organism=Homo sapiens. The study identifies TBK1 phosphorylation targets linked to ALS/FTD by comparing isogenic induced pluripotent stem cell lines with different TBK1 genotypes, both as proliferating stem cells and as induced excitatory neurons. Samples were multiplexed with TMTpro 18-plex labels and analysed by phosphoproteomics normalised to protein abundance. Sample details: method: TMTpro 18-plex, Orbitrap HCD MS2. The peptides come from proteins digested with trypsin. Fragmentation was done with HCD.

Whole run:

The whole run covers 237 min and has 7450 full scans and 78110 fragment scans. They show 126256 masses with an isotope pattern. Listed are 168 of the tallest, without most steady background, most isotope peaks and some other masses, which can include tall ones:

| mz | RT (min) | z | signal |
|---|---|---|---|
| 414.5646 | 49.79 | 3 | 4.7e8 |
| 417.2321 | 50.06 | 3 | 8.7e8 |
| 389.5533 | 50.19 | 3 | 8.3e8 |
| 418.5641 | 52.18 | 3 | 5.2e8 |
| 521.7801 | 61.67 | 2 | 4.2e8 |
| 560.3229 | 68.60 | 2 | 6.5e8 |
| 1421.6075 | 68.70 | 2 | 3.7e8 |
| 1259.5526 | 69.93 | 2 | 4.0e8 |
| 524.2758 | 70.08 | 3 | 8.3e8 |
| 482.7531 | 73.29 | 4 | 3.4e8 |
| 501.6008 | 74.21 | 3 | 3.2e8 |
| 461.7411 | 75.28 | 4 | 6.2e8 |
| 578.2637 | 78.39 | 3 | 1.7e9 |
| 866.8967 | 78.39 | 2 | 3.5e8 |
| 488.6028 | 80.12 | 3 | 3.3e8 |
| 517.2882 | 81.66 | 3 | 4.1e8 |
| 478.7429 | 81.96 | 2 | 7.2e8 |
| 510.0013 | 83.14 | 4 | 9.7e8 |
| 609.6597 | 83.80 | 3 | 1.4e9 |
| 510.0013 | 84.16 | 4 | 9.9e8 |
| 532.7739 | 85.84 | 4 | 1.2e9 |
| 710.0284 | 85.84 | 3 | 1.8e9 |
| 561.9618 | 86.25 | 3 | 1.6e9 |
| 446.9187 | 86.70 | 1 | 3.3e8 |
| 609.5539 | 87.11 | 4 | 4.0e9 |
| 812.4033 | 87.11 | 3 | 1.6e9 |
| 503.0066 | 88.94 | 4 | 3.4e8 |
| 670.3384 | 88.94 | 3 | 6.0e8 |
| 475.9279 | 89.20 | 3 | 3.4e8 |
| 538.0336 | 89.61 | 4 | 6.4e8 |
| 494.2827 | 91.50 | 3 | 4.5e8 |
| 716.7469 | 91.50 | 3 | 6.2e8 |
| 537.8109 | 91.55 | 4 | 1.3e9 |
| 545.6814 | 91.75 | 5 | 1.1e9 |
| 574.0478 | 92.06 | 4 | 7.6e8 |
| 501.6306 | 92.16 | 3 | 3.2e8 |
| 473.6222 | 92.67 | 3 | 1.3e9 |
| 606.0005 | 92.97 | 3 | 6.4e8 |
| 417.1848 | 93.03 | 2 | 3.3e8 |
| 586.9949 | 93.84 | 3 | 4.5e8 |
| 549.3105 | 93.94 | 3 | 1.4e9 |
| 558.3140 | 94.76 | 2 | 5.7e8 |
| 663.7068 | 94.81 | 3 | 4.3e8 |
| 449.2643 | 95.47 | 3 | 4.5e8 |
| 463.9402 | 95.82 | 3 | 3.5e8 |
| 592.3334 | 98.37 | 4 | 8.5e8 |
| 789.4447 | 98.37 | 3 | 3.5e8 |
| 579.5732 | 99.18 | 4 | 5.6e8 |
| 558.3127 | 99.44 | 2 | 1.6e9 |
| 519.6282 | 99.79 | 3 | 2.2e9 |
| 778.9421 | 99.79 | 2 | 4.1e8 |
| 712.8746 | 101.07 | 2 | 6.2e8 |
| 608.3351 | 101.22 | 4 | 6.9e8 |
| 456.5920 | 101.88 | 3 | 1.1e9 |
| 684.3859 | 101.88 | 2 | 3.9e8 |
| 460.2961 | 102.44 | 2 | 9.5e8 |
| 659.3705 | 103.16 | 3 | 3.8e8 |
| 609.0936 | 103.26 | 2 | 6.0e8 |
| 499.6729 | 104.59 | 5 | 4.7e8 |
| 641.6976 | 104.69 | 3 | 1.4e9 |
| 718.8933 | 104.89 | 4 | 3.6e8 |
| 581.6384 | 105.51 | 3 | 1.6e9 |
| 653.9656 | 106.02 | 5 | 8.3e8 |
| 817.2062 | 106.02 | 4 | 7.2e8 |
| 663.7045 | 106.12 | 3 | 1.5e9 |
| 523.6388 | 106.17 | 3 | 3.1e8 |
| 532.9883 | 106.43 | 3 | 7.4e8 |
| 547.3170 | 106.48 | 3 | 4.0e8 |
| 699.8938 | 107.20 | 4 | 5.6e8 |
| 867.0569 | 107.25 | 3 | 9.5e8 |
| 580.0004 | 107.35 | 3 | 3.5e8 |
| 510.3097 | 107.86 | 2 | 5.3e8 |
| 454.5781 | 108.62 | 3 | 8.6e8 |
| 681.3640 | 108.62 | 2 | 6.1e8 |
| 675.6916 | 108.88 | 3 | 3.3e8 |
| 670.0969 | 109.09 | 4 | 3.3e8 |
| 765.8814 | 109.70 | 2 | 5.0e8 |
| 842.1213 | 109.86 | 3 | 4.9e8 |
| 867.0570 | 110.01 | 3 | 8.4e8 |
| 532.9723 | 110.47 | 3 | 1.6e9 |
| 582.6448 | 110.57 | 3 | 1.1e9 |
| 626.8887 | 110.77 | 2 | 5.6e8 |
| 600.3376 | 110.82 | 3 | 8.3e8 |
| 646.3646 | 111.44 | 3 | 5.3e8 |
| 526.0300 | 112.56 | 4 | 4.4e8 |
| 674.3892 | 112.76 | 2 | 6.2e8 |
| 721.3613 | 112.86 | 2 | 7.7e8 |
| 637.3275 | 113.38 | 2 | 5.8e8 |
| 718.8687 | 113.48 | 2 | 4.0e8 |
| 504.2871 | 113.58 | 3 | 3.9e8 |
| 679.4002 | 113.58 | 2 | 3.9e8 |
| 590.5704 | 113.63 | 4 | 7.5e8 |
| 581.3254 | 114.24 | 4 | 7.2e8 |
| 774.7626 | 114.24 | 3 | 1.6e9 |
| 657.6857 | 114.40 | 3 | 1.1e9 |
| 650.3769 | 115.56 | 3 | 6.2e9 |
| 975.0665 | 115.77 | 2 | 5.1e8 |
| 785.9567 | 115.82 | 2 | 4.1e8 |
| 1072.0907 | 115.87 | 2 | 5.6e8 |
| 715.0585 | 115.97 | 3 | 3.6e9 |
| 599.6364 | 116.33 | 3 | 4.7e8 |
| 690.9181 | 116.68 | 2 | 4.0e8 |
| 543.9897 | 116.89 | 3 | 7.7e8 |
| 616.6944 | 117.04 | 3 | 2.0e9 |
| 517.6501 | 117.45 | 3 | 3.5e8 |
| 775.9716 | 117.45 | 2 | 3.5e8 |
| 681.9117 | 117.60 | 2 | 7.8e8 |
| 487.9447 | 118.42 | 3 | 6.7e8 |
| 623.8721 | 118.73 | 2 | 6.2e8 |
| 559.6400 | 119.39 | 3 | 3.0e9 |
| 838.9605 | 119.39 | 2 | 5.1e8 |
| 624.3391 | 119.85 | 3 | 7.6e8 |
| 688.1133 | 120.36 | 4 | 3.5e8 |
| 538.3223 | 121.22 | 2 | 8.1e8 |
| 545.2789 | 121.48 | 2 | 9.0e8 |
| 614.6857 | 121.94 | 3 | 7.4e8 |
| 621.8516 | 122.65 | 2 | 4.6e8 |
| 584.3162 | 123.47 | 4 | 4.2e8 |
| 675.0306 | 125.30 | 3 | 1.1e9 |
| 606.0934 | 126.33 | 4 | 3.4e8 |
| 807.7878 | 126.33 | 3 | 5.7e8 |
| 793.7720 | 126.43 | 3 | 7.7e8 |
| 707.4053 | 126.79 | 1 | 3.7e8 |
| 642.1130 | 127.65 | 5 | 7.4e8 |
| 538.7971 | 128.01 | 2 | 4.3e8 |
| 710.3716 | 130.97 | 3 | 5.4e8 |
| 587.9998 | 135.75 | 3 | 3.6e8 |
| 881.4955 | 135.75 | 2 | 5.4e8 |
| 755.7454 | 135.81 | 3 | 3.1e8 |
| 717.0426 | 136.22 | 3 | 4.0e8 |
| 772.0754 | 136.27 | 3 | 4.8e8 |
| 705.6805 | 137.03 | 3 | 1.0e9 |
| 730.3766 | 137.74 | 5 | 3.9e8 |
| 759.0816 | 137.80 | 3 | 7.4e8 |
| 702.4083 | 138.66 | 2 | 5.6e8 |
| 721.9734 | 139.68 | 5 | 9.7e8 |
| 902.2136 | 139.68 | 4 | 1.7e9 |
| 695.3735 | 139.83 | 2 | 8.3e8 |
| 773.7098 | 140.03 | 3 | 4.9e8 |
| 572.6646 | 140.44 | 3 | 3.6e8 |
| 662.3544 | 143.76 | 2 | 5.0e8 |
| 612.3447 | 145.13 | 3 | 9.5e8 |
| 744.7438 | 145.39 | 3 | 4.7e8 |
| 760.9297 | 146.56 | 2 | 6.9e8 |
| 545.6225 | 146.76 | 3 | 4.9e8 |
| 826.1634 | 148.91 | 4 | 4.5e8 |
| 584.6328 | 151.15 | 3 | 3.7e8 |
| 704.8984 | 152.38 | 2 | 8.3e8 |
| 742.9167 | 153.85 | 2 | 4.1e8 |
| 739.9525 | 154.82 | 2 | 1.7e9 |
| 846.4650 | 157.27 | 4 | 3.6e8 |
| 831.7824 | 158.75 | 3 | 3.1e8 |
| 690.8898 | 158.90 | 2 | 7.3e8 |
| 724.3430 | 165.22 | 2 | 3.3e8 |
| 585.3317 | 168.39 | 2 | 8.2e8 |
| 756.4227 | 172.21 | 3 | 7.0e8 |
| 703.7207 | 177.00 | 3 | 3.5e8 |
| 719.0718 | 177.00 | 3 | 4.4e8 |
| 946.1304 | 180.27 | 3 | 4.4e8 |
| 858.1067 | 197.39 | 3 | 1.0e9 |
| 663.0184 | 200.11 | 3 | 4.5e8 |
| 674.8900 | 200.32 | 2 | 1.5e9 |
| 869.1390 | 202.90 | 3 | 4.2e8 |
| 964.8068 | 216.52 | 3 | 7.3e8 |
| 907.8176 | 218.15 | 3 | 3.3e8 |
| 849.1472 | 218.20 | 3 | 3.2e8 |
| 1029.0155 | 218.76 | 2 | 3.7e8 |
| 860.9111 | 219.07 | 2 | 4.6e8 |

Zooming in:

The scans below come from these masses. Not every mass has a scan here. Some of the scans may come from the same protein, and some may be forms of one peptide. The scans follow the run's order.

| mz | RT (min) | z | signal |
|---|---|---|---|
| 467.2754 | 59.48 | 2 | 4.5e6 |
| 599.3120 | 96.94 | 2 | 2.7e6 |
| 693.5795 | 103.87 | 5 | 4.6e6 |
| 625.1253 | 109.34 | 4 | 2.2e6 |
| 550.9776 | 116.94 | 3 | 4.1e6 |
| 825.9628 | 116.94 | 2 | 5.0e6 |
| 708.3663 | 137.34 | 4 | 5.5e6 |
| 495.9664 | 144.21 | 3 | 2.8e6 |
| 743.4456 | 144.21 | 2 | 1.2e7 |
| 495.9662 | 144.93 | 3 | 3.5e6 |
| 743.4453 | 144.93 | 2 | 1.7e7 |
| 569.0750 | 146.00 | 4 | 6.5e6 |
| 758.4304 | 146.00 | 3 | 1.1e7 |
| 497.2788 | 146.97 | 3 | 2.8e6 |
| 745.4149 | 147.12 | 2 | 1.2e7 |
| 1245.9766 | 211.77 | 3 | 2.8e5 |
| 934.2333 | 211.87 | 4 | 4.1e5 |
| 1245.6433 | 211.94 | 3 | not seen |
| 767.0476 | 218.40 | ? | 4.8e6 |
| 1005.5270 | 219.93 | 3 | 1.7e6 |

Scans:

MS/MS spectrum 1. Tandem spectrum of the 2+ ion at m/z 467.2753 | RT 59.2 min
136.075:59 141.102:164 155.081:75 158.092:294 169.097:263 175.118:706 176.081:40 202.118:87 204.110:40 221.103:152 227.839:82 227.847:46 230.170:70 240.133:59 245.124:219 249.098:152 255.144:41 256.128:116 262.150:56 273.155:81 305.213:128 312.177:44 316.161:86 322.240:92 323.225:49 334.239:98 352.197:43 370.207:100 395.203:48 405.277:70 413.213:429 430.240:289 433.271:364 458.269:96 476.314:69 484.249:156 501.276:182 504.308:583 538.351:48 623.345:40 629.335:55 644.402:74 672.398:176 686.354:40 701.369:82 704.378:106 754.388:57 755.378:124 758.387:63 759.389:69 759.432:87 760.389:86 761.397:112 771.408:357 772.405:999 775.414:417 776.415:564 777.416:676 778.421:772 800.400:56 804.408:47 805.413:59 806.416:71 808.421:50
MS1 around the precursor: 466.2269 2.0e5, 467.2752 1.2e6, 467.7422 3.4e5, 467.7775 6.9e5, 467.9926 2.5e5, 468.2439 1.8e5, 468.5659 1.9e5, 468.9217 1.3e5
Proposed peptide: unknown

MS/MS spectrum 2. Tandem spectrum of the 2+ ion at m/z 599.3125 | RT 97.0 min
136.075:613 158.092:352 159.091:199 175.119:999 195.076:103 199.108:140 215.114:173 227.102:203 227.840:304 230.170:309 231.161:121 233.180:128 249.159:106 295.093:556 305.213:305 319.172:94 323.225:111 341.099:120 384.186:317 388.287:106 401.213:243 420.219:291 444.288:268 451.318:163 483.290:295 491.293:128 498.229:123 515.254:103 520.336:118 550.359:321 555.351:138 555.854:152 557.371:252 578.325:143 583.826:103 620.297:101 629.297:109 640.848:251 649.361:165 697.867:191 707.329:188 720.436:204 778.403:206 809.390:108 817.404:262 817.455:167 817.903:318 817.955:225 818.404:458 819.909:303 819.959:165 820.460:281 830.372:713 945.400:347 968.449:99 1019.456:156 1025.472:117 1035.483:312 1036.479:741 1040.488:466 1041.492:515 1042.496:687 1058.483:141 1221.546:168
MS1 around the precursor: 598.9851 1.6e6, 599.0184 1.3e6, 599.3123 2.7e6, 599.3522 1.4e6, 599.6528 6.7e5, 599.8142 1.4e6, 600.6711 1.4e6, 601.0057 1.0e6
Proposed peptide: (+304.21)-WSAETSGR
Confidence in the match: 99%
Could also be: none found
Explained peaks:
136.075 613 unknown
158.092 352 y1-NH3
159.091 199 immonium W
175.119 999 y1
195.076 103 unknown
199.108 140 unknown
215.114 173 y2-NH3
227.102 203 unknown
227.840 304 unknown
230.170 309 unknown
231.161 121 unknown
233.180 128 unknown
249.159 106 unknown
295.093 556 unknown
305.213 305 tag ion
319.172 94 y3
323.225 111 unknown
341.099 120 unknown
384.186 317 unknown
388.287 106 unknown
401.213 243 unknown
420.219 291 y4
444.288 268 unknown
451.318 163 unknown
483.290 295 unknown
491.293 128 b1
498.229 123 unknown
515.254 103 unknown
520.336 118 unknown
550.359 321 unknown
555.351 138 unknown
555.854 152 unknown
557.371 252 unknown
578.325 143 b2
583.826 103 unknown
620.297 101 y6
629.297 109 unknown
640.848 251 unknown
649.361 165 b3
697.867 191 unknown
707.329 188 y7
720.436 204 unknown
778.403 206 b4
809.390 108 unknown
817.404 262 unknown
817.455 167 unknown
817.903 318 unknown
817.955 225 unknown
818.404 458 unknown
819.909 303 unknown
819.959 165 unknown
820.460 281 unknown
830.372 713 unknown
945.400 347 unknown
968.449 99 unknown
1019.456 156 unknown
1025.472 117 unknown
1035.483 312 unknown
1036.479 741 unknown
1040.488 466 unknown
1041.492 515 unknown
1042.496 687 unknown
1058.483 141 unknown
1221.546 168 unknown

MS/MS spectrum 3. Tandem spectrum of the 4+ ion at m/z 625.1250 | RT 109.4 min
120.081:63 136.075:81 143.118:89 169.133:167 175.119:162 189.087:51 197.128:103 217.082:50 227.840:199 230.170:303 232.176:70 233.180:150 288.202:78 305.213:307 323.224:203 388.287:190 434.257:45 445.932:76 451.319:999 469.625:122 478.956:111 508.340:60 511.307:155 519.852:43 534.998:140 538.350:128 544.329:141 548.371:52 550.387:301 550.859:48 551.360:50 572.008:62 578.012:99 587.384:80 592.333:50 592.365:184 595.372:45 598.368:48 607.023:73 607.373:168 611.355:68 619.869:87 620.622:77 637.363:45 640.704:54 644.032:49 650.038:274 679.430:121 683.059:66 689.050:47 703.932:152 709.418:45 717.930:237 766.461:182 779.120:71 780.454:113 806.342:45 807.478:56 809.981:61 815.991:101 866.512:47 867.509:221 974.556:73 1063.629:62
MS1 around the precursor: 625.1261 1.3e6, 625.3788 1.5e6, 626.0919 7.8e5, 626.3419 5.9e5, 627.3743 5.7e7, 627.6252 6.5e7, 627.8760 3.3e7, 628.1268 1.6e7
Proposed peptide: (+304.21)-RDETK(+304.21)PVPVTSEVK(+304.21)
Confidence in the match: 99%
Could also be: none found
Explained peaks:
120.081 63 unknown
136.075 81 unknown
143.118 89 unknown
169.133 167 internal PV-CO
175.119 162 unknown
189.087 51 internal TS
197.128 103 internal PV
217.082 50 internal SE
227.840 199 unknown
230.170 303 unknown
232.176 70 unknown
233.180 150 unknown
288.202 78 unknown
305.213 307 tag ion
323.224 203 unknown
388.287 190 unknown
434.257 45 y5++
445.932 76 b6+++
451.319 999 y1
469.625 122 unknown
478.956 111 b7+++
508.340 60 unknown
511.307 155 b8+++
519.852 43 unknown
534.998 140 unknown
538.350 128 unknown
544.329 141 b9+++
548.371 52 unknown
550.387 301 y2
550.859 48 unknown
551.360 50 unknown
572.008 62 unknown
578.012 99 b10+++
587.384 80 unknown
592.333 50 unknown
592.365 184 unknown
595.372 45 unknown
598.368 48 y11+++
607.023 73 b11+++
607.373 168 unknown
611.355 68 b5-NH3++
619.869 87 b5++
620.622 77 parent-H2O++++
637.363 45 unknown
640.704 54 unknown
644.032 49 unknown
650.038 274 b12+++
679.430 121 y3
683.059 66 b13+++
689.050 47 unknown
703.932 152 unknown
709.418 45 b7-NH3++
717.930 237 b7++
766.461 182 y4
779.120 71 unknown
780.454 113 unknown
806.342 45 unknown
807.478 56 b9-NH3++
809.981 61 unknown
815.991 101 b9++
866.512 47 b10++
867.509 221 y5
974.556 73 b12++
1063.629 62 y7

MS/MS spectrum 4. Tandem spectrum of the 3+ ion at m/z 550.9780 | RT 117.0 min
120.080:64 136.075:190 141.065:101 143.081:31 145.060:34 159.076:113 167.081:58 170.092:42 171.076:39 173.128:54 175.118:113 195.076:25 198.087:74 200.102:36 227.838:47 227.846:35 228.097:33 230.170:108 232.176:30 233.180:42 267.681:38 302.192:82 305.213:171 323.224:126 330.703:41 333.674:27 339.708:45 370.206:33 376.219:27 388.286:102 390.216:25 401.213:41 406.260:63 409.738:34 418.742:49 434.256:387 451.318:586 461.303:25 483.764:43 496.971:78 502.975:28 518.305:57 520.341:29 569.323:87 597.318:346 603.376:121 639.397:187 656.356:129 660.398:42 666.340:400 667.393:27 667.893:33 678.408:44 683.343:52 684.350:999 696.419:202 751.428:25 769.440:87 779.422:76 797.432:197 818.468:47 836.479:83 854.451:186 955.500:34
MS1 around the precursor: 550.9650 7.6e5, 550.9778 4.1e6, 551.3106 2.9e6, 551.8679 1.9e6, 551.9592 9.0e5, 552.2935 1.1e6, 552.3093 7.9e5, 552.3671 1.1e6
Proposed peptide: (+304.21)-EYSIGTGSTK(+304.21)
Confidence in the match: 99%
Could also be: none found
Explained peaks:
120.080 64 unknown
136.075 190 immonium Y
141.065 101 internal GT-H2O
143.081 31 unknown
145.060 34 internal GS
159.076 113 internal GT
167.081 58 unknown
170.092 42 unknown
171.076 39 unknown
173.128 54 unknown
175.118 113 unknown
195.076 25 unknown
198.087 74 unknown
200.102 36 unknown
227.838 47 unknown
227.846 35 unknown
228.097 33 unknown
230.170 108 unknown
232.176 30 unknown
233.180 42 unknown
267.681 38 y2-H2O++
302.192 82 unknown
305.213 171 tag ion
323.224 126 unknown
330.703 41 unknown
333.674 27 unknown
339.708 45 y4-H2O++
370.206 33 unknown
376.219 27 unknown
388.286 102 unknown
390.216 25 unknown
401.213 41 unknown
406.260 63 a1
409.738 34 unknown
418.742 49 y6-H2O++
434.256 387 b1
451.318 586 y1
461.303 25 unknown
483.764 43 unknown
496.971 78 unknown
502.975 28 unknown
518.305 57 unknown
520.341 29 unknown
569.323 87 a2
597.318 346 b2
603.376 121 unknown
639.397 187 y3
656.356 129 a3
660.398 42 unknown
666.340 400 b3-H2O
667.393 27 unknown
667.893 33 unknown
678.408 44 y4-H2O
683.343 52 unknown
684.350 999 b3
696.419 202 y4
751.428 25 unknown
769.440 87 a4
779.422 76 b4-H2O
797.432 197 b4
818.468 47 unknown
836.479 83 y6-H2O
854.451 186 b5
955.500 34 b6

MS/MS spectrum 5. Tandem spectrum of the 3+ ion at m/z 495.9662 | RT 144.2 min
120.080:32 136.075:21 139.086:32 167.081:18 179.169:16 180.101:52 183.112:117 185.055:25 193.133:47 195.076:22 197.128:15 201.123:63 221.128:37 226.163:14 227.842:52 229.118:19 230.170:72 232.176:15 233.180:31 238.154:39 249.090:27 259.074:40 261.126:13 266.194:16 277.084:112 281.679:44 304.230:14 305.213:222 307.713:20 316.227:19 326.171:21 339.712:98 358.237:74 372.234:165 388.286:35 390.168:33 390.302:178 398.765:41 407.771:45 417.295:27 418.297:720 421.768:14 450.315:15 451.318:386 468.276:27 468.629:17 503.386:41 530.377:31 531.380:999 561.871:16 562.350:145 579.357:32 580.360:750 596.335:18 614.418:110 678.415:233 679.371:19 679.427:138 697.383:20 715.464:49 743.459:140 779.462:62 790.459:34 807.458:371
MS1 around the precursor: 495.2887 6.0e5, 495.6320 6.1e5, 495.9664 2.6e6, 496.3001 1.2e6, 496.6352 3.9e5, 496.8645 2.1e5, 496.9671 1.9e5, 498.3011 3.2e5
Proposed peptide: (+304.21)-ILM(+15.99)EVEK(+304.21)
Confidence in the match: 99%
Could also be: none found
Explained peaks:
120.080 32 unknown
136.075 21 unknown
139.086 32 unknown
167.081 18 unknown
179.169 16 unknown
180.101 52 unknown
183.112 117 unknown
185.055 25 unknown
193.133 47 unknown
195.076 22 unknown
197.128 15 unknown
201.123 63 internal EV-CO
221.128 37 unknown
226.163 14 y1++
227.842 52 unknown
229.118 19 internal EV
230.170 72 unknown
232.176 15 unknown
233.180 31 unknown
238.154 39 unknown
249.090 27 internal M(+15.99)E-CO
259.074 40 internal M(+15.99)E-H2O
261.126 13 internal LM(+15.99)
266.194 16 unknown
277.084 112 internal M(+15.99)E
281.679 44 y2-H2O++
304.230 14 unknown
305.213 222 tag ion
307.713 20 unknown
316.227 19 unknown
326.171 21 unknown
339.712 98 unknown
358.237 74 unknown
372.234 165 unknown
388.286 35 unknown
390.168 33 internal LM(+15.99)E
390.302 178 a1
398.765 41 unknown
407.771 45 unknown
417.295 27 unknown
418.297 720 b1
421.768 14 unknown
450.315 15 unknown
451.318 386 y1
468.276 27 unknown
468.629 17 unknown
503.386 41 a2
530.377 31 unknown
531.380 999 b2
561.871 16 unknown
562.350 145 y2-H2O
579.357 32 unknown
580.360 750 y2
596.335 18 unknown
614.418 110 b3-CH4SO
678.415 233 b3
679.371 19 unknown
679.427 138 y3
697.383 20 unknown
715.464 49 unknown
743.459 140 b4-CH4SO
779.462 62 a4
790.459 34 y4-H2O
807.458 371 b4

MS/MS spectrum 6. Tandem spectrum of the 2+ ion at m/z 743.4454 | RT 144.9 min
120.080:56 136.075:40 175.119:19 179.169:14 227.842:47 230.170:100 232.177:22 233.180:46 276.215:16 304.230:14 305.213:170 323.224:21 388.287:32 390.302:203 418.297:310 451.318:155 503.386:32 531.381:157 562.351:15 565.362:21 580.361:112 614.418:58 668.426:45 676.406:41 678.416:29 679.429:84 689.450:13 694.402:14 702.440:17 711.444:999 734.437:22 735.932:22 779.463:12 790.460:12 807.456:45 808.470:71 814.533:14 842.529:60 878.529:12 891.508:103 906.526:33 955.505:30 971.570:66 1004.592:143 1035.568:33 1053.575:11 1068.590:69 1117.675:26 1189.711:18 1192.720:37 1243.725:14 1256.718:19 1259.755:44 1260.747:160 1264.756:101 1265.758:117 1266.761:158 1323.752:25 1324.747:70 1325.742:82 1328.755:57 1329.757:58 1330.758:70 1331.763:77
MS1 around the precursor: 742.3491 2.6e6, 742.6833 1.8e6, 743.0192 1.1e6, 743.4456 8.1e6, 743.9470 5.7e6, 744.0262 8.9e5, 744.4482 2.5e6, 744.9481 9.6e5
Same neutral mass as scan 5, in a different charge state. The peaks in common include scan 5's b1, b2, b3, b4, y1, y2 and y3.
Proposed peptide: (+304.21)-ILM(+15.99)EVEK(+304.21)
Confidence in the match: 99%
Could also be: none found
Explained peaks:
120.080 56 unknown
136.075 40 unknown
175.119 19 unknown
179.169 14 unknown
227.842 47 unknown
230.170 100 unknown
232.177 22 unknown
233.180 46 unknown
276.215 16 unknown
304.230 14 unknown
305.213 170 tag ion
323.224 21 unknown
388.287 32 unknown
390.302 203 a1
418.297 310 b1
451.318 155 y1
503.386 32 a2
531.381 157 b2
562.351 15 y2-H2O
565.362 21 unknown
580.361 112 y2
614.418 58 b3-CH4SO
668.426 45 unknown
676.406 41 unknown
678.416 29 b3
679.429 84 y3
689.450 13 unknown
694.402 14 unknown
702.440 17 unknown
711.444 999 parent-CH4SO++
734.437 22 parent-H2O++
735.932 22 unknown
779.463 12 a4
790.460 12 y4-H2O
807.456 45 b4
808.470 71 y4
814.533 14 unknown
842.529 60 b5-CH4SO
878.529 12 a5
891.508 103 y5-CH4SO
906.526 33 b5
955.505 30 y5
971.570 66 b6-CH4SO
1004.592 143 y6-CH4SO
1035.568 33 b6
1053.575 11 unknown
1068.590 69 y6
1117.675 26 unknown
1189.711 18 unknown
1192.720 37 unknown
1243.725 14 unknown
1256.718 19 unknown
1259.755 44 unknown
1260.747 160 unknown
1264.756 101 unknown
1265.758 117 unknown
1266.761 158 unknown
1323.752 25 unknown
1324.747 70 unknown
1325.742 82 unknown
1328.755 57 unknown
1329.757 58 unknown
1330.758 70 unknown
1331.763 77 unknown

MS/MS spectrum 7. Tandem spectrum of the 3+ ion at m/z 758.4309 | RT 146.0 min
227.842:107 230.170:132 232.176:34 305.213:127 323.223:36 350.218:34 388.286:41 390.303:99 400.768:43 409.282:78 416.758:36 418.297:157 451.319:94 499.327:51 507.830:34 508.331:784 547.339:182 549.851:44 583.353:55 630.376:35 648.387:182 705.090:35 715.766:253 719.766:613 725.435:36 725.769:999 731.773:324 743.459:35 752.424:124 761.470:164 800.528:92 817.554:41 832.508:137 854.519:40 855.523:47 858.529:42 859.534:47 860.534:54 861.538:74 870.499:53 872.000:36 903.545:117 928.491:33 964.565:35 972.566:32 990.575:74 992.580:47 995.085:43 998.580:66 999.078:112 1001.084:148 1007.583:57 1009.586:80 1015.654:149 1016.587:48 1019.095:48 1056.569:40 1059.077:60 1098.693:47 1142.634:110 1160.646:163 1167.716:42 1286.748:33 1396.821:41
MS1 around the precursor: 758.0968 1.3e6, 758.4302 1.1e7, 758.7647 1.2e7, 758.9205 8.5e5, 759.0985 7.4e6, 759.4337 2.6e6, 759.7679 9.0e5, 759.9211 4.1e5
Proposed peptide: (+304.21)-IETIAASST(+79.97)PTPIRK(+304.21)
Confidence in the match: 98%
Could also be: none found
Explained peaks:
227.842 107 unknown
230.170 132 unknown
232.176 34 unknown
305.213 127 tag ion
323.223 36 unknown
350.218 34 unknown
388.286 41 unknown
390.303 99 a1
400.768 43 y4-NH3++
409.282 78 y4++
416.758 36 unknown
418.297 157 b1
451.319 94 y1
499.327 51 y6-H2O++
507.830 34 unknown
508.331 784 y6++
547.339 182 b2
549.851 44 y7-H3PO4++
583.353 55 unknown
630.376 35 b3-H2O
648.387 182 b3
705.090 35 unknown
715.766 253 unknown
719.766 613 unknown
725.435 36 unknown
725.769 999 parent-H3PO4+++
731.773 324 unknown
743.459 35 b4-H2O
752.424 124 parent-H2O+++
761.470 164 b4
800.528 92 y4-NH3
817.554 41 y4
832.508 137 b5
854.519 40 unknown
855.523 47 unknown
858.529 42 unknown
859.534 47 unknown
860.534 54 unknown
861.538 74 unknown
870.499 53 unknown
872.000 36 unknown
903.545 117 b6
928.491 33 y14++
964.565 35 unknown
972.566 32 b7-H2O
990.575 74 b7
992.580 47 unknown
995.085 43 unknown
998.580 66 unknown
999.078 112 unknown
1001.084 148 unknown
1007.583 57 unknown
1009.586 80 unknown
1015.654 149 y6
1016.587 48 unknown
1019.095 48 unknown
1056.569 40 unknown
1059.077 60 unknown
1098.693 47 y7-H3PO4
1142.634 110 unknown
1160.646 163 b9-H3PO4
1167.716 42 unknown
1286.748 33 unknown
1396.821 41 unknown

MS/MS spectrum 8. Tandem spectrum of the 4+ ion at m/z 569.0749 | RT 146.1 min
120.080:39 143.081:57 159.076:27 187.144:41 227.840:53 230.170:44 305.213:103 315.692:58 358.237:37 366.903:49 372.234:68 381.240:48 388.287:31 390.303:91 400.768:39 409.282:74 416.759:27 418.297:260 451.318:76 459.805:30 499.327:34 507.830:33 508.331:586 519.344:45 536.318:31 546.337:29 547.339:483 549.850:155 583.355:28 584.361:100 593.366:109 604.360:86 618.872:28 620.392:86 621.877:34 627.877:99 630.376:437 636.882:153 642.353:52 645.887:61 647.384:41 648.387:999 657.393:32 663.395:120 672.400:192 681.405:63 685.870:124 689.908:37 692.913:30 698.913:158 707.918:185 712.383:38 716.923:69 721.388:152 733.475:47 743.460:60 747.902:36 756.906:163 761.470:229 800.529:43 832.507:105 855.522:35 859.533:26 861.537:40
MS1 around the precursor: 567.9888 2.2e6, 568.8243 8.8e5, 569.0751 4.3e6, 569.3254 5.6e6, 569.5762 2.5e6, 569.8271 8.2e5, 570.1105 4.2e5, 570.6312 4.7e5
The same neutral mass as scan 7, at another charge and at about the same time. Recurring here: scan 7's b1, b2, b3, b4, b5, y1, y4++ and y6++.
Proposed peptide: (+304.21)-IETIAASST(+79.97)PTPIRK(+304.21)
Confidence in the match: 95%
Could also be: none found
Explained peaks:
120.080 39 unknown
143.081 57 internal AA
159.076 27 internal AS
187.144 41 unknown
227.840 53 unknown
230.170 44 unknown
305.213 103 tag ion
315.692 58 unknown
358.237 37 unknown
366.903 49 unknown
372.234 68 unknown
381.240 48 unknown
388.287 31 unknown
390.303 91 a1
400.768 39 y4-NH3++
409.282 74 y4++
416.759 27 unknown
418.297 260 b1
451.318 76 y1
459.805 30 y5++
499.327 34 y6-H2O++
507.830 33 unknown
508.331 586 y6++
519.344 45 a2
536.318 31 unknown
546.337 29 unknown
547.339 483 b2
549.850 155 y7-H3PO4++
583.355 28 unknown
584.361 100 unknown
593.366 109 y8-H3PO4++
604.360 86 unknown
618.872 28 unknown
620.392 86 a3
621.877 34 unknown
627.877 99 unknown
630.376 437 b3-H2O
636.882 153 y9-H3PO4++
642.353 52 y8++
645.887 61 unknown
647.384 41 unknown
648.387 999 b3
657.393 32 unknown
663.395 120 unknown
672.400 192 y10-H3PO4++
681.405 63 unknown
685.870 124 y9++
689.908 37 unknown
692.913 30 unknown
698.913 158 unknown
707.918 185 y11-H3PO4++
712.383 38 y10-H2O++
716.923 69 unknown
721.388 152 y10++
733.475 47 a4
743.460 60 b4-H2O
747.902 36 y11-H2O++
756.906 163 y11++
761.470 229 b4
800.529 43 y4-NH3
832.507 105 b5
855.522 35 unknown
859.533 26 unknown
861.537 40 unknown

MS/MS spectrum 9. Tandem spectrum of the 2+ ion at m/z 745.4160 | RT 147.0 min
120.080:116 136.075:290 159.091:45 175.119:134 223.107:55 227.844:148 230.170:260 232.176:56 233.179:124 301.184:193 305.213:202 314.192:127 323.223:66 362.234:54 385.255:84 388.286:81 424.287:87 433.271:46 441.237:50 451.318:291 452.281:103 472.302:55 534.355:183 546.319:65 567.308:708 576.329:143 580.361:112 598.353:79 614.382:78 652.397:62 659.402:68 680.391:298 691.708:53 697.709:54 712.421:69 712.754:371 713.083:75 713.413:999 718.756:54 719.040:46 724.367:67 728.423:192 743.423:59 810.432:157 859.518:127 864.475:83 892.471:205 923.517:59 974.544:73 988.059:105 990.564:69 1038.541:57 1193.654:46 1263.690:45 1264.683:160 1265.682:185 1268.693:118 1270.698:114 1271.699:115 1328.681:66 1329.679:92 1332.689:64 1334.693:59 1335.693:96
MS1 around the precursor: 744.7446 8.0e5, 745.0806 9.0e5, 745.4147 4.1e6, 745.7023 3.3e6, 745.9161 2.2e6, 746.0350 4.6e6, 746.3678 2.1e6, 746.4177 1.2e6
Proposed peptide: (+304.21)-FDLPDM(+15.99)K(+304.21)
Confidence in the match: 99%
Could also be: none found
Explained peaks:
120.080 116 immonium F
136.075 290 unknown
159.091 45 unknown
175.119 134 unknown
223.107 55 unknown
227.844 148 unknown
230.170 260 unknown
232.176 56 unknown
233.179 124 unknown
301.184 193 unknown
305.213 202 tag ion
314.192 127 unknown
323.223 66 unknown
362.234 54 unknown
385.255 84 unknown
388.286 81 unknown
424.287 87 a1
433.271 46 unknown
441.237 50 unknown
451.318 291 y1
452.281 103 b1
472.302 55 unknown
534.355 183 y2-CH4SO
546.319 65 unknown
567.308 708 b2
576.329 143 unknown
580.361 112 unknown
598.353 79 y2
614.382 78 unknown
652.397 62 a3
659.402 68 unknown
680.391 298 b3
691.708 53 unknown
697.709 54 unknown
712.421 69 unknown
712.754 371 unknown
713.083 75 unknown
713.413 999 parent-CH4SO++
718.756 54 unknown
719.040 46 unknown
724.367 67 unknown
728.423 192 unknown
743.423 59 unknown
810.432 157 y4
859.518 127 y5-CH4SO
864.475 83 a5
892.471 205 b5
923.517 59 y5
974.544 73 y6-CH4SO
988.059 105 unknown
990.564 69 unknown
1038.541 57 y6
1193.654 46 unknown
1263.690 45 unknown
1264.683 160 unknown
1265.682 185 unknown
1268.693 118 unknown
1270.698 114 unknown
1271.699 115 unknown
1328.681 66 unknown
1329.679 92 unknown
1332.689 64 unknown
1334.693 59 unknown
1335.693 96 unknown

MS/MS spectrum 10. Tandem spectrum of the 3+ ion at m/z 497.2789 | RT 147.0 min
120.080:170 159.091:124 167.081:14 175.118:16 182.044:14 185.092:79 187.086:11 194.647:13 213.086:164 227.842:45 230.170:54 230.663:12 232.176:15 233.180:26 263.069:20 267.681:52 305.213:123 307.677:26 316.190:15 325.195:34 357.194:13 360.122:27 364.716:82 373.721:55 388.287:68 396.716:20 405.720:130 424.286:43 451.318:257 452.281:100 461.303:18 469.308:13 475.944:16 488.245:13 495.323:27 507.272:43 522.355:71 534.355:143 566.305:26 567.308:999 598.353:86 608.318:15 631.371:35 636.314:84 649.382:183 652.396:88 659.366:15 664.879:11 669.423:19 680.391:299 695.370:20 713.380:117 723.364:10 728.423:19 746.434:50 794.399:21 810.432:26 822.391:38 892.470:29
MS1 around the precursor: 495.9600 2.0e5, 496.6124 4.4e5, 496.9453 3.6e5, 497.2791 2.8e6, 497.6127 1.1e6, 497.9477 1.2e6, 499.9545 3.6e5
Same neutral mass as scan 9, at another charge and at about the same time. Recurring here: scan 9's b1, b2, b3, b5, y1, y2 and y4.
Proposed peptide: (+304.21)-FDLPDM(+15.99)K(+304.21)
Confidence in the match: 99%
Could also be: none found
Explained peaks:
120.080 170 immonium F
159.091 124 unknown
167.081 14 unknown
175.118 16 unknown
182.044 14 unknown
185.092 79 internal PD-CO
187.086 11 unknown
194.647 13 unknown
213.086 164 internal PD
227.842 45 unknown
230.170 54 unknown
230.663 12 unknown
232.176 15 unknown
233.180 26 unknown
263.069 20 internal DM(+15.99)
267.681 52 unknown
305.213 123 tag ion
307.677 26 unknown
316.190 15 unknown
325.195 34 y3-CH4SO++
357.194 13 y3++
360.122 27 internal PDM(+15.99)
364.716 82 unknown
373.721 55 y4-CH4SO++
388.287 68 unknown
396.716 20 y4-H2O++
405.720 130 y4++
424.286 43 a1
451.318 257 y1
452.281 100 b1
461.303 18 unknown
469.308 13 unknown
475.944 16 parent-CH4SO+++
488.245 13 unknown
495.323 27 unknown
507.272 43 unknown
522.355 71 unknown
534.355 143 y2-CH4SO
566.305 26 unknown
567.308 999 b2
598.353 86 y2
608.318 15 unknown
631.371 35 unknown
636.314 84 unknown
649.382 183 y3-CH4SO
652.396 88 a3
659.366 15 unknown
664.879 11 unknown
669.423 19 unknown
680.391 299 b3
695.370 20 y3-H2O
713.380 117 y3
723.364 10 unknown
728.423 19 unknown
746.434 50 y4-CH4SO
794.399 21 unknown
810.432 26 y4
822.391 38 unknown
892.470 29 b5

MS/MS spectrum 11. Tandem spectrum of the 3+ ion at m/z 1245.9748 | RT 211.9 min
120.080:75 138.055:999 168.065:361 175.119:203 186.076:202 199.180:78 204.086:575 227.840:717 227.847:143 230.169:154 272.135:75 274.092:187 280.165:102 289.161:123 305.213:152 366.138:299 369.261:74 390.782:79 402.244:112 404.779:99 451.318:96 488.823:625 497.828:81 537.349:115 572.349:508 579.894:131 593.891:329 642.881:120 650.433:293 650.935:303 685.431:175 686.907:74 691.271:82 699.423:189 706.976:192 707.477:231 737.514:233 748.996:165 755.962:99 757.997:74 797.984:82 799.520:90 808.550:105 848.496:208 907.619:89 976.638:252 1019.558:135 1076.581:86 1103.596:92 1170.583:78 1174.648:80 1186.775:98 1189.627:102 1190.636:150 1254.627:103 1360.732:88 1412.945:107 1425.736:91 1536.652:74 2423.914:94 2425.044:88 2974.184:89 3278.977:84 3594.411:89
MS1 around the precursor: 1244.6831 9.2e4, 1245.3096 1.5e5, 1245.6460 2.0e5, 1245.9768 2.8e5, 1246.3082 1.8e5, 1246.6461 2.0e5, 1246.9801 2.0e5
Proposed peptide: (+304.21)-K(+304.21)AVS(+79.97)PLLLTTTNSS(+79.97)EGLSM(+15.99)GNYIGLINR selected as M+2
Confidence in the match: 25%
Could also be: (+304.21)-K(+304.21)AVS(+79.97)PLLLTTTNS(+79.97)SEGLSM(+15.99)GNYIGLINR selected as M+2 - 20%; (+304.21)-K(+304.21)AVS(+79.97)PLLLTTTNSSEGLS(+79.97)M(+15.99)GNYIGLINR selected as M+2 - 20%; (+304.21)-K(+304.21)AVS(+79.97)PLLLTTT(+79.97)NSSEGLSM(+15.99)GNYIGLINR selected as M+2 - 15%
Same sequence; the site is what is uncertain.
Explained peaks (top candidate):
120.080 75 unknown
138.055 999 unknown
168.065 361 unknown
175.119 203 y1
186.076 202 unknown
199.180 78 unknown
204.086 575 unknown
227.840 717 unknown
227.847 143 unknown
230.169 154 unknown
272.135 75 y2-NH3
274.092 187 unknown
280.165 102 unknown
289.161 123 y2
305.213 152 tag ion
366.138 299 unknown
369.261 74 b1++
390.782 79 unknown
402.244 112 y3
404.779 99 b2++
451.318 96 unknown
488.823 625 b4-H3PO4++
497.828 81 unknown
537.349 115 b5-H3PO4++
572.349 508 y5
579.894 131 unknown
593.891 329 b6-H3PO4++
642.881 120 b6++
650.433 293 b7-H3PO4++
650.935 303 b7-H3PO4++ isotope
685.431 175 y6
686.907 74 unknown
691.271 82 unknown
699.423 189 b7++
706.976 192 b8-H3PO4++
707.477 231 b8-H3PO4++ isotope
737.514 233 b1
748.996 165 unknown
755.962 99 b8++
757.997 74 unknown
797.984 82 unknown
799.520 90 unknown
808.550 105 b2
848.496 208 y7
907.619 89 b3
976.638 252 b4-H3PO4
1019.558 135 y9
1076.581 86 unknown
1103.596 92 unknown
1170.583 78 unknown
1174.648 80 unknown
1186.775 98 b6-H3PO4
1189.627 102 y11-CH4SO
1190.636 150 y11-CH4SO isotope
1254.627 103 unknown
1360.732 88 unknown
1412.945 107 b8-H3PO4
1425.736 91 unknown
1536.652 74 unknown
2423.914 94 unknown
2425.044 88 unknown
2974.184 89 unknown
3278.977 84 unknown
3594.411 89 unknown

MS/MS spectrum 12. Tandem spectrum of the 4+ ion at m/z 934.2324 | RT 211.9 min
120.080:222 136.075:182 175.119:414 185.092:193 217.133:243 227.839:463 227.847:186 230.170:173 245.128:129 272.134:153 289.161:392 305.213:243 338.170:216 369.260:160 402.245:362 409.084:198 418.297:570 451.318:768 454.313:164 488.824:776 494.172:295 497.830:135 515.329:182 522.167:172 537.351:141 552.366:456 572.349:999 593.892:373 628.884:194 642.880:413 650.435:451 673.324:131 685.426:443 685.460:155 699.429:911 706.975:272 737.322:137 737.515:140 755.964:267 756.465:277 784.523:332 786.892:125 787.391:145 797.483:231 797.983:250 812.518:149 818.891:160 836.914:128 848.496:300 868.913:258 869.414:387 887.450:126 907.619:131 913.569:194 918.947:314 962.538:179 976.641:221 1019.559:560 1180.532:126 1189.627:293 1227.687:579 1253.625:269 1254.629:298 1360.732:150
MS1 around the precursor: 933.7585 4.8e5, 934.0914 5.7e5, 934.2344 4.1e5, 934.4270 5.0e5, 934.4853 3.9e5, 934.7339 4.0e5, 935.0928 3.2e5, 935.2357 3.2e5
Proposed peptide: (+304.21)-K(+304.21)AVS(+79.97)PLLLTTTNSS(+79.97)EGLSM(+15.99)GNYIGLINR
Confidence in the match: 25%
Could also be: (+304.21)-K(+304.21)AVS(+79.97)PLLLT(+79.97)TTNSSEGLSM(+15.99)GNYIGLINR - 25%; (+304.21)-K(+304.21)AVS(+79.97)PLLLTTTNS(+79.97)SEGLSM(+15.99)GNYIGLINR - 25%; (+304.21)-K(+304.21)AVS(+79.97)PLLLTTT(+79.97)NSSEGLSM(+15.99)GNYIGLINR - 15%
Same sequence; the site is what is uncertain.
Explained peaks (top candidate):
120.080 222 unknown
136.075 182 immonium Y
175.119 414 y1
185.092 193 unknown
217.133 243 unknown
227.839 463 unknown
227.847 186 unknown
230.170 173 unknown
245.128 129 unknown
272.134 153 y2-NH3
289.161 392 y2
305.213 243 tag ion
338.170 216 unknown
369.260 160 b1++
402.245 362 y3
409.084 198 unknown
418.297 570 unknown
451.318 768 unknown
454.313 164 b3++
488.824 776 b4-H3PO4++
494.172 295 unknown
497.830 135 unknown
515.329 182 y4
522.167 172 unknown
537.351 141 b5-H3PO4++
552.366 456 unknown
572.349 999 y5
593.892 373 b6-H3PO4++
628.884 194 unknown
642.880 413 b6++
650.435 451 b7-H3PO4++
673.324 131 unknown
685.426 443 unknown
685.460 155 unknown
699.429 911 unknown
706.975 272 b8-H3PO4++
737.322 137 unknown
737.515 140 b1
755.964 267 b8++
756.465 277 b8++ isotope
784.523 332 unknown
786.892 125 unknown
787.391 145 unknown
797.483 231 b9-H2O++
797.983 250 b9-H2O++ isotope
812.518 149 unknown
818.891 160 unknown
836.914 128 unknown
848.496 300 y7
868.913 258 unknown
869.414 387 unknown
887.450 126 unknown
907.619 131 b3
913.569 194 unknown
918.947 314 unknown
962.538 179 y8
976.641 221 b4-H3PO4
1019.559 560 y9
1180.532 126 unknown
1189.627 293 y11-CH4SO
1227.687 579 unknown
1253.625 269 y11
1254.629 298 y11 isotope
1360.732 150 unknown

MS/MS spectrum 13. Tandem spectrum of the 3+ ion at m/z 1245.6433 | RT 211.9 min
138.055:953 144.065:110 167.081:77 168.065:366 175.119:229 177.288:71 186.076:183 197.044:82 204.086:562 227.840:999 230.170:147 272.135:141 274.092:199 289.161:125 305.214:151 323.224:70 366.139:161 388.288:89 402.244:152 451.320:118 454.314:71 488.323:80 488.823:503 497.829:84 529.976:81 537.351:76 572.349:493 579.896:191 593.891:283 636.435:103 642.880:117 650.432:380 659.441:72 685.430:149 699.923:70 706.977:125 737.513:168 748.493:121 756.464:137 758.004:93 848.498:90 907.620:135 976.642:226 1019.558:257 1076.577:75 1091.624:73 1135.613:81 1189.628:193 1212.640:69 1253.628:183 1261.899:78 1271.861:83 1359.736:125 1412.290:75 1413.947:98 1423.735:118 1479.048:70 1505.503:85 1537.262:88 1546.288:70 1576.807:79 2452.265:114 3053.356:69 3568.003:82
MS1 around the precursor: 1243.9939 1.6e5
Proposed peptide: (+304.21)-K(+304.21)AVS(+79.97)PLLLTTTNSS(+79.97)EGLSM(+15.99)GNYIGLINR selected as M+1
Confidence in the match: 30%
Could also be: (+304.21)-K(+304.21)AVS(+79.97)PLLLTTTNS(+79.97)SEGLSM(+15.99)GNYIGLINR selected as M+1 - 25%; (+304.21)-K(+304.21)AVS(+79.97)PLLLTTT(+79.97)NSSEGLSM(+15.99)GNYIGLINR selected as M+1 - 15%; (+304.21)-K(+304.21)AVS(+79.97)PLLLT(+79.97)TTNSSEGLSM(+15.99)GNYIGLINR selected as M+1 - 15%
Same sequence; the site is what is uncertain.
Explained peaks (top candidate):
138.055 953 unknown
144.065 110 unknown
167.081 77 unknown
168.065 366 unknown
175.119 229 y1
177.288 71 unknown
186.076 183 unknown
197.044 82 unknown
204.086 562 unknown
227.840 999 unknown
230.170 147 unknown
272.135 141 y2-NH3
274.092 199 unknown
289.161 125 y2
305.214 151 tag ion
323.224 70 unknown
366.139 161 unknown
388.288 89 unknown
402.244 152 y3
451.320 118 unknown
454.314 71 b3++
488.323 80 unknown
488.823 503 b4-H3PO4++
497.829 84 unknown
529.976 81 unknown
537.351 76 b5-H3PO4++
572.349 493 y5
579.896 191 unknown
593.891 283 b6-H3PO4++
636.435 103 unknown
642.880 117 b6++
650.432 380 b7-H3PO4++
659.441 72 unknown
685.430 149 y6
699.923 70 unknown
706.977 125 b8-H3PO4++
737.513 168 b1
748.493 121 unknown
756.464 137 unknown
758.004 93 unknown
848.498 90 y7
907.620 135 b3
976.642 226 b4-H3PO4
1019.558 257 y9
1076.577 75 unknown
1091.624 73 unknown
1135.613 81 b16-H3PO4++
1189.628 193 y11-CH4SO
1212.640 69 parent-H3PO4+++
1253.628 183 y11
1261.899 78 unknown
1271.861 83 unknown
1359.736 125 y13-CH4SO
1412.290 75 unknown
1413.947 98 unknown
1423.735 118 y13
1479.048 70 unknown
1505.503 85 unknown
1537.262 88 unknown
1546.288 70 unknown
1576.807 79 unknown
2452.265 114 unknown
3053.356 69 unknown
3568.003 82 unknown

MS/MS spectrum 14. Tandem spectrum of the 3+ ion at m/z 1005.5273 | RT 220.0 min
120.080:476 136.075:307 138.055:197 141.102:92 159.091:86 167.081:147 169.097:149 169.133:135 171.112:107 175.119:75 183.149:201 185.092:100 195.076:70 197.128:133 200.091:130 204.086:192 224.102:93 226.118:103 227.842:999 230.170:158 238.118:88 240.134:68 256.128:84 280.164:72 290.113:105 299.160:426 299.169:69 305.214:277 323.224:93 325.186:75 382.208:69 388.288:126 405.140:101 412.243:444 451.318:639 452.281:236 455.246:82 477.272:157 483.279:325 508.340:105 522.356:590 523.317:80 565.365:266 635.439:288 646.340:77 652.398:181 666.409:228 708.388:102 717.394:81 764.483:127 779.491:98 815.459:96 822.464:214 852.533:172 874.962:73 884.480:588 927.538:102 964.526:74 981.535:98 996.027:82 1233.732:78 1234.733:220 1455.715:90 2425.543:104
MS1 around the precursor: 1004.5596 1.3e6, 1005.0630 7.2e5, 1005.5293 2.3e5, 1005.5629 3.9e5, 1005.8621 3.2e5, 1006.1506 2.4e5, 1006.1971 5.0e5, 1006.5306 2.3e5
Proposed peptide: (+304.21)-FLSYS(+79.97)PPPLSGLSDLEYEIAK(+304.21)
Confidence in the match: 98%
Could also be: none found
Explained peaks:
120.080 476 immonium F
136.075 307 immonium Y
138.055 197 unknown
141.102 92 unknown
159.091 86 unknown
167.081 147 unknown
169.097 149 unknown
169.133 135 unknown
171.112 107 unknown
175.119 75 unknown
183.149 201 unknown
185.092 100 unknown
195.076 70 unknown
197.128 133 unknown
200.091 130 unknown
204.086 192 unknown
224.102 93 unknown
226.118 103 unknown
227.842 999 unknown
230.170 158 unknown
238.118 88 unknown
240.134 68 unknown
256.128 84 unknown
280.164 72 unknown
290.113 105 unknown
299.160 426 unknown
299.169 69 unknown
305.214 277 tag ion
323.224 93 unknown
325.186 75 unknown
382.208 69 unknown
388.288 126 unknown
405.140 101 unknown
412.243 444 unknown
451.318 639 y1
452.281 236 b1
455.246 82 unknown
477.272 157 unknown
483.279 325 unknown
508.340 105 unknown
522.356 590 y2
523.317 80 unknown
565.365 266 b2
635.439 288 y3
646.340 77 unknown
652.398 181 b3
666.409 228 unknown
708.388 102 unknown
717.394 81 unknown
764.483 127 y4
779.491 98 unknown
815.459 96 b4
822.464 214 unknown
852.533 172 unknown
874.962 73 unknown
884.480 588 b5-H3PO4
927.538 102 y5
964.526 74 unknown
981.535 98 b6-H3PO4
996.027 82 unknown
1233.732 78 unknown
1234.733 220 unknown
1455.715 90 b10-H2O
2425.543 104 unknown

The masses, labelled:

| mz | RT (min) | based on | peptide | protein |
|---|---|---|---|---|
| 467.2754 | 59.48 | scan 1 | unlabelled | - |
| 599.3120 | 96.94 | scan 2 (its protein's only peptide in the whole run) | (+304.21)-WSAETSGR | TDP1 (rests on one peptide) |
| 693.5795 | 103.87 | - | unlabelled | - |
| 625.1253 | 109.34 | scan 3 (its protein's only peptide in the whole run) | (+304.21)-RDETK(+304.21)PVPVTSEVK(+304.21) | ESCO1 (rests on one peptide) |
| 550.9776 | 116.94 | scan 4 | (+304.21)-EYSIGTGSTK(+304.21) | EIF2AK2 |
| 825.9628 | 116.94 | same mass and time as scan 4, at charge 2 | (+304.21)-EYSIGTGSTK(+304.21) | EIF2AK2 |
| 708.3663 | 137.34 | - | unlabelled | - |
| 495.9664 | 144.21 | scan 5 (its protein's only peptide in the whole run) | (+304.21)-ILM(+15.99)EVEK(+304.21) | LUC7L (rests on one peptide) |
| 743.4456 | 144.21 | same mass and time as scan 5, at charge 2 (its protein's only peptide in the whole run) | (+304.21)-ILM(+15.99)EVEK(+304.21) | LUC7L (rests on one peptide) |
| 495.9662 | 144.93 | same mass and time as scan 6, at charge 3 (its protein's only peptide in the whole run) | (+304.21)-ILM(+15.99)EVEK(+304.21) | LUC7L (rests on one peptide) |
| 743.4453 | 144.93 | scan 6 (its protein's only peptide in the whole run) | (+304.21)-ILM(+15.99)EVEK(+304.21) | LUC7L (rests on one peptide) |
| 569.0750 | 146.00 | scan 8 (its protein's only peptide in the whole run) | (+304.21)-IETIAASST(+79.97)PTPIRK(+304.21) | AGAP3 (rests on one peptide) |
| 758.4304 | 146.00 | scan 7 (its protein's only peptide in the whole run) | (+304.21)-IETIAASST(+79.97)PTPIRK(+304.21) | AGAP3 (rests on one peptide) |
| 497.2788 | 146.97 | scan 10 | (+304.21)-FDLPDM(+15.99)K(+304.21) | EIF2AK2 |
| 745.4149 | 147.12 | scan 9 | (+304.21)-FDLPDM(+15.99)K(+304.21) | EIF2AK2 |
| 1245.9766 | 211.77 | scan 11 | (+304.21)-K(+304.21)AVS(+79.97)PLLLTTTNSS(+79.97)EGLSM(+15.99)GNYIGLINR selected as M+2 (only a guess) | EIF2AK2, if the peptide is right |
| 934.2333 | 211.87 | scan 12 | (+304.21)-K(+304.21)AVS(+79.97)PLLLTTTNSS(+79.97)EGLSM(+15.99)GNYIGLINR (site uncertain) | EIF2AK2 |
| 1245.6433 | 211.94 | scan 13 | (+304.21)-K(+304.21)AVS(+79.97)PLLLTTTNSS(+79.97)EGLSM(+15.99)GNYIGLINR selected as M+1 (site uncertain) | EIF2AK2 |
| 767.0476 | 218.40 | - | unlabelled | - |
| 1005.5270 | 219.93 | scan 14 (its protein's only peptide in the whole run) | (+304.21)-FLSYS(+79.97)PPPLSGLSDLEYEIAK(+304.21) | FANCM (rests on one peptide) |

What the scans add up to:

- Scans 4, 9, 10, 12 and 13: 3 peptides of Interferon-induced, double-stranded RNA-activated protein kinase (EIF2AK2, P19525). These scans cover residues 80-107, 141-150 and 247-253 of its 551 residues. Scan 11 may belong here too.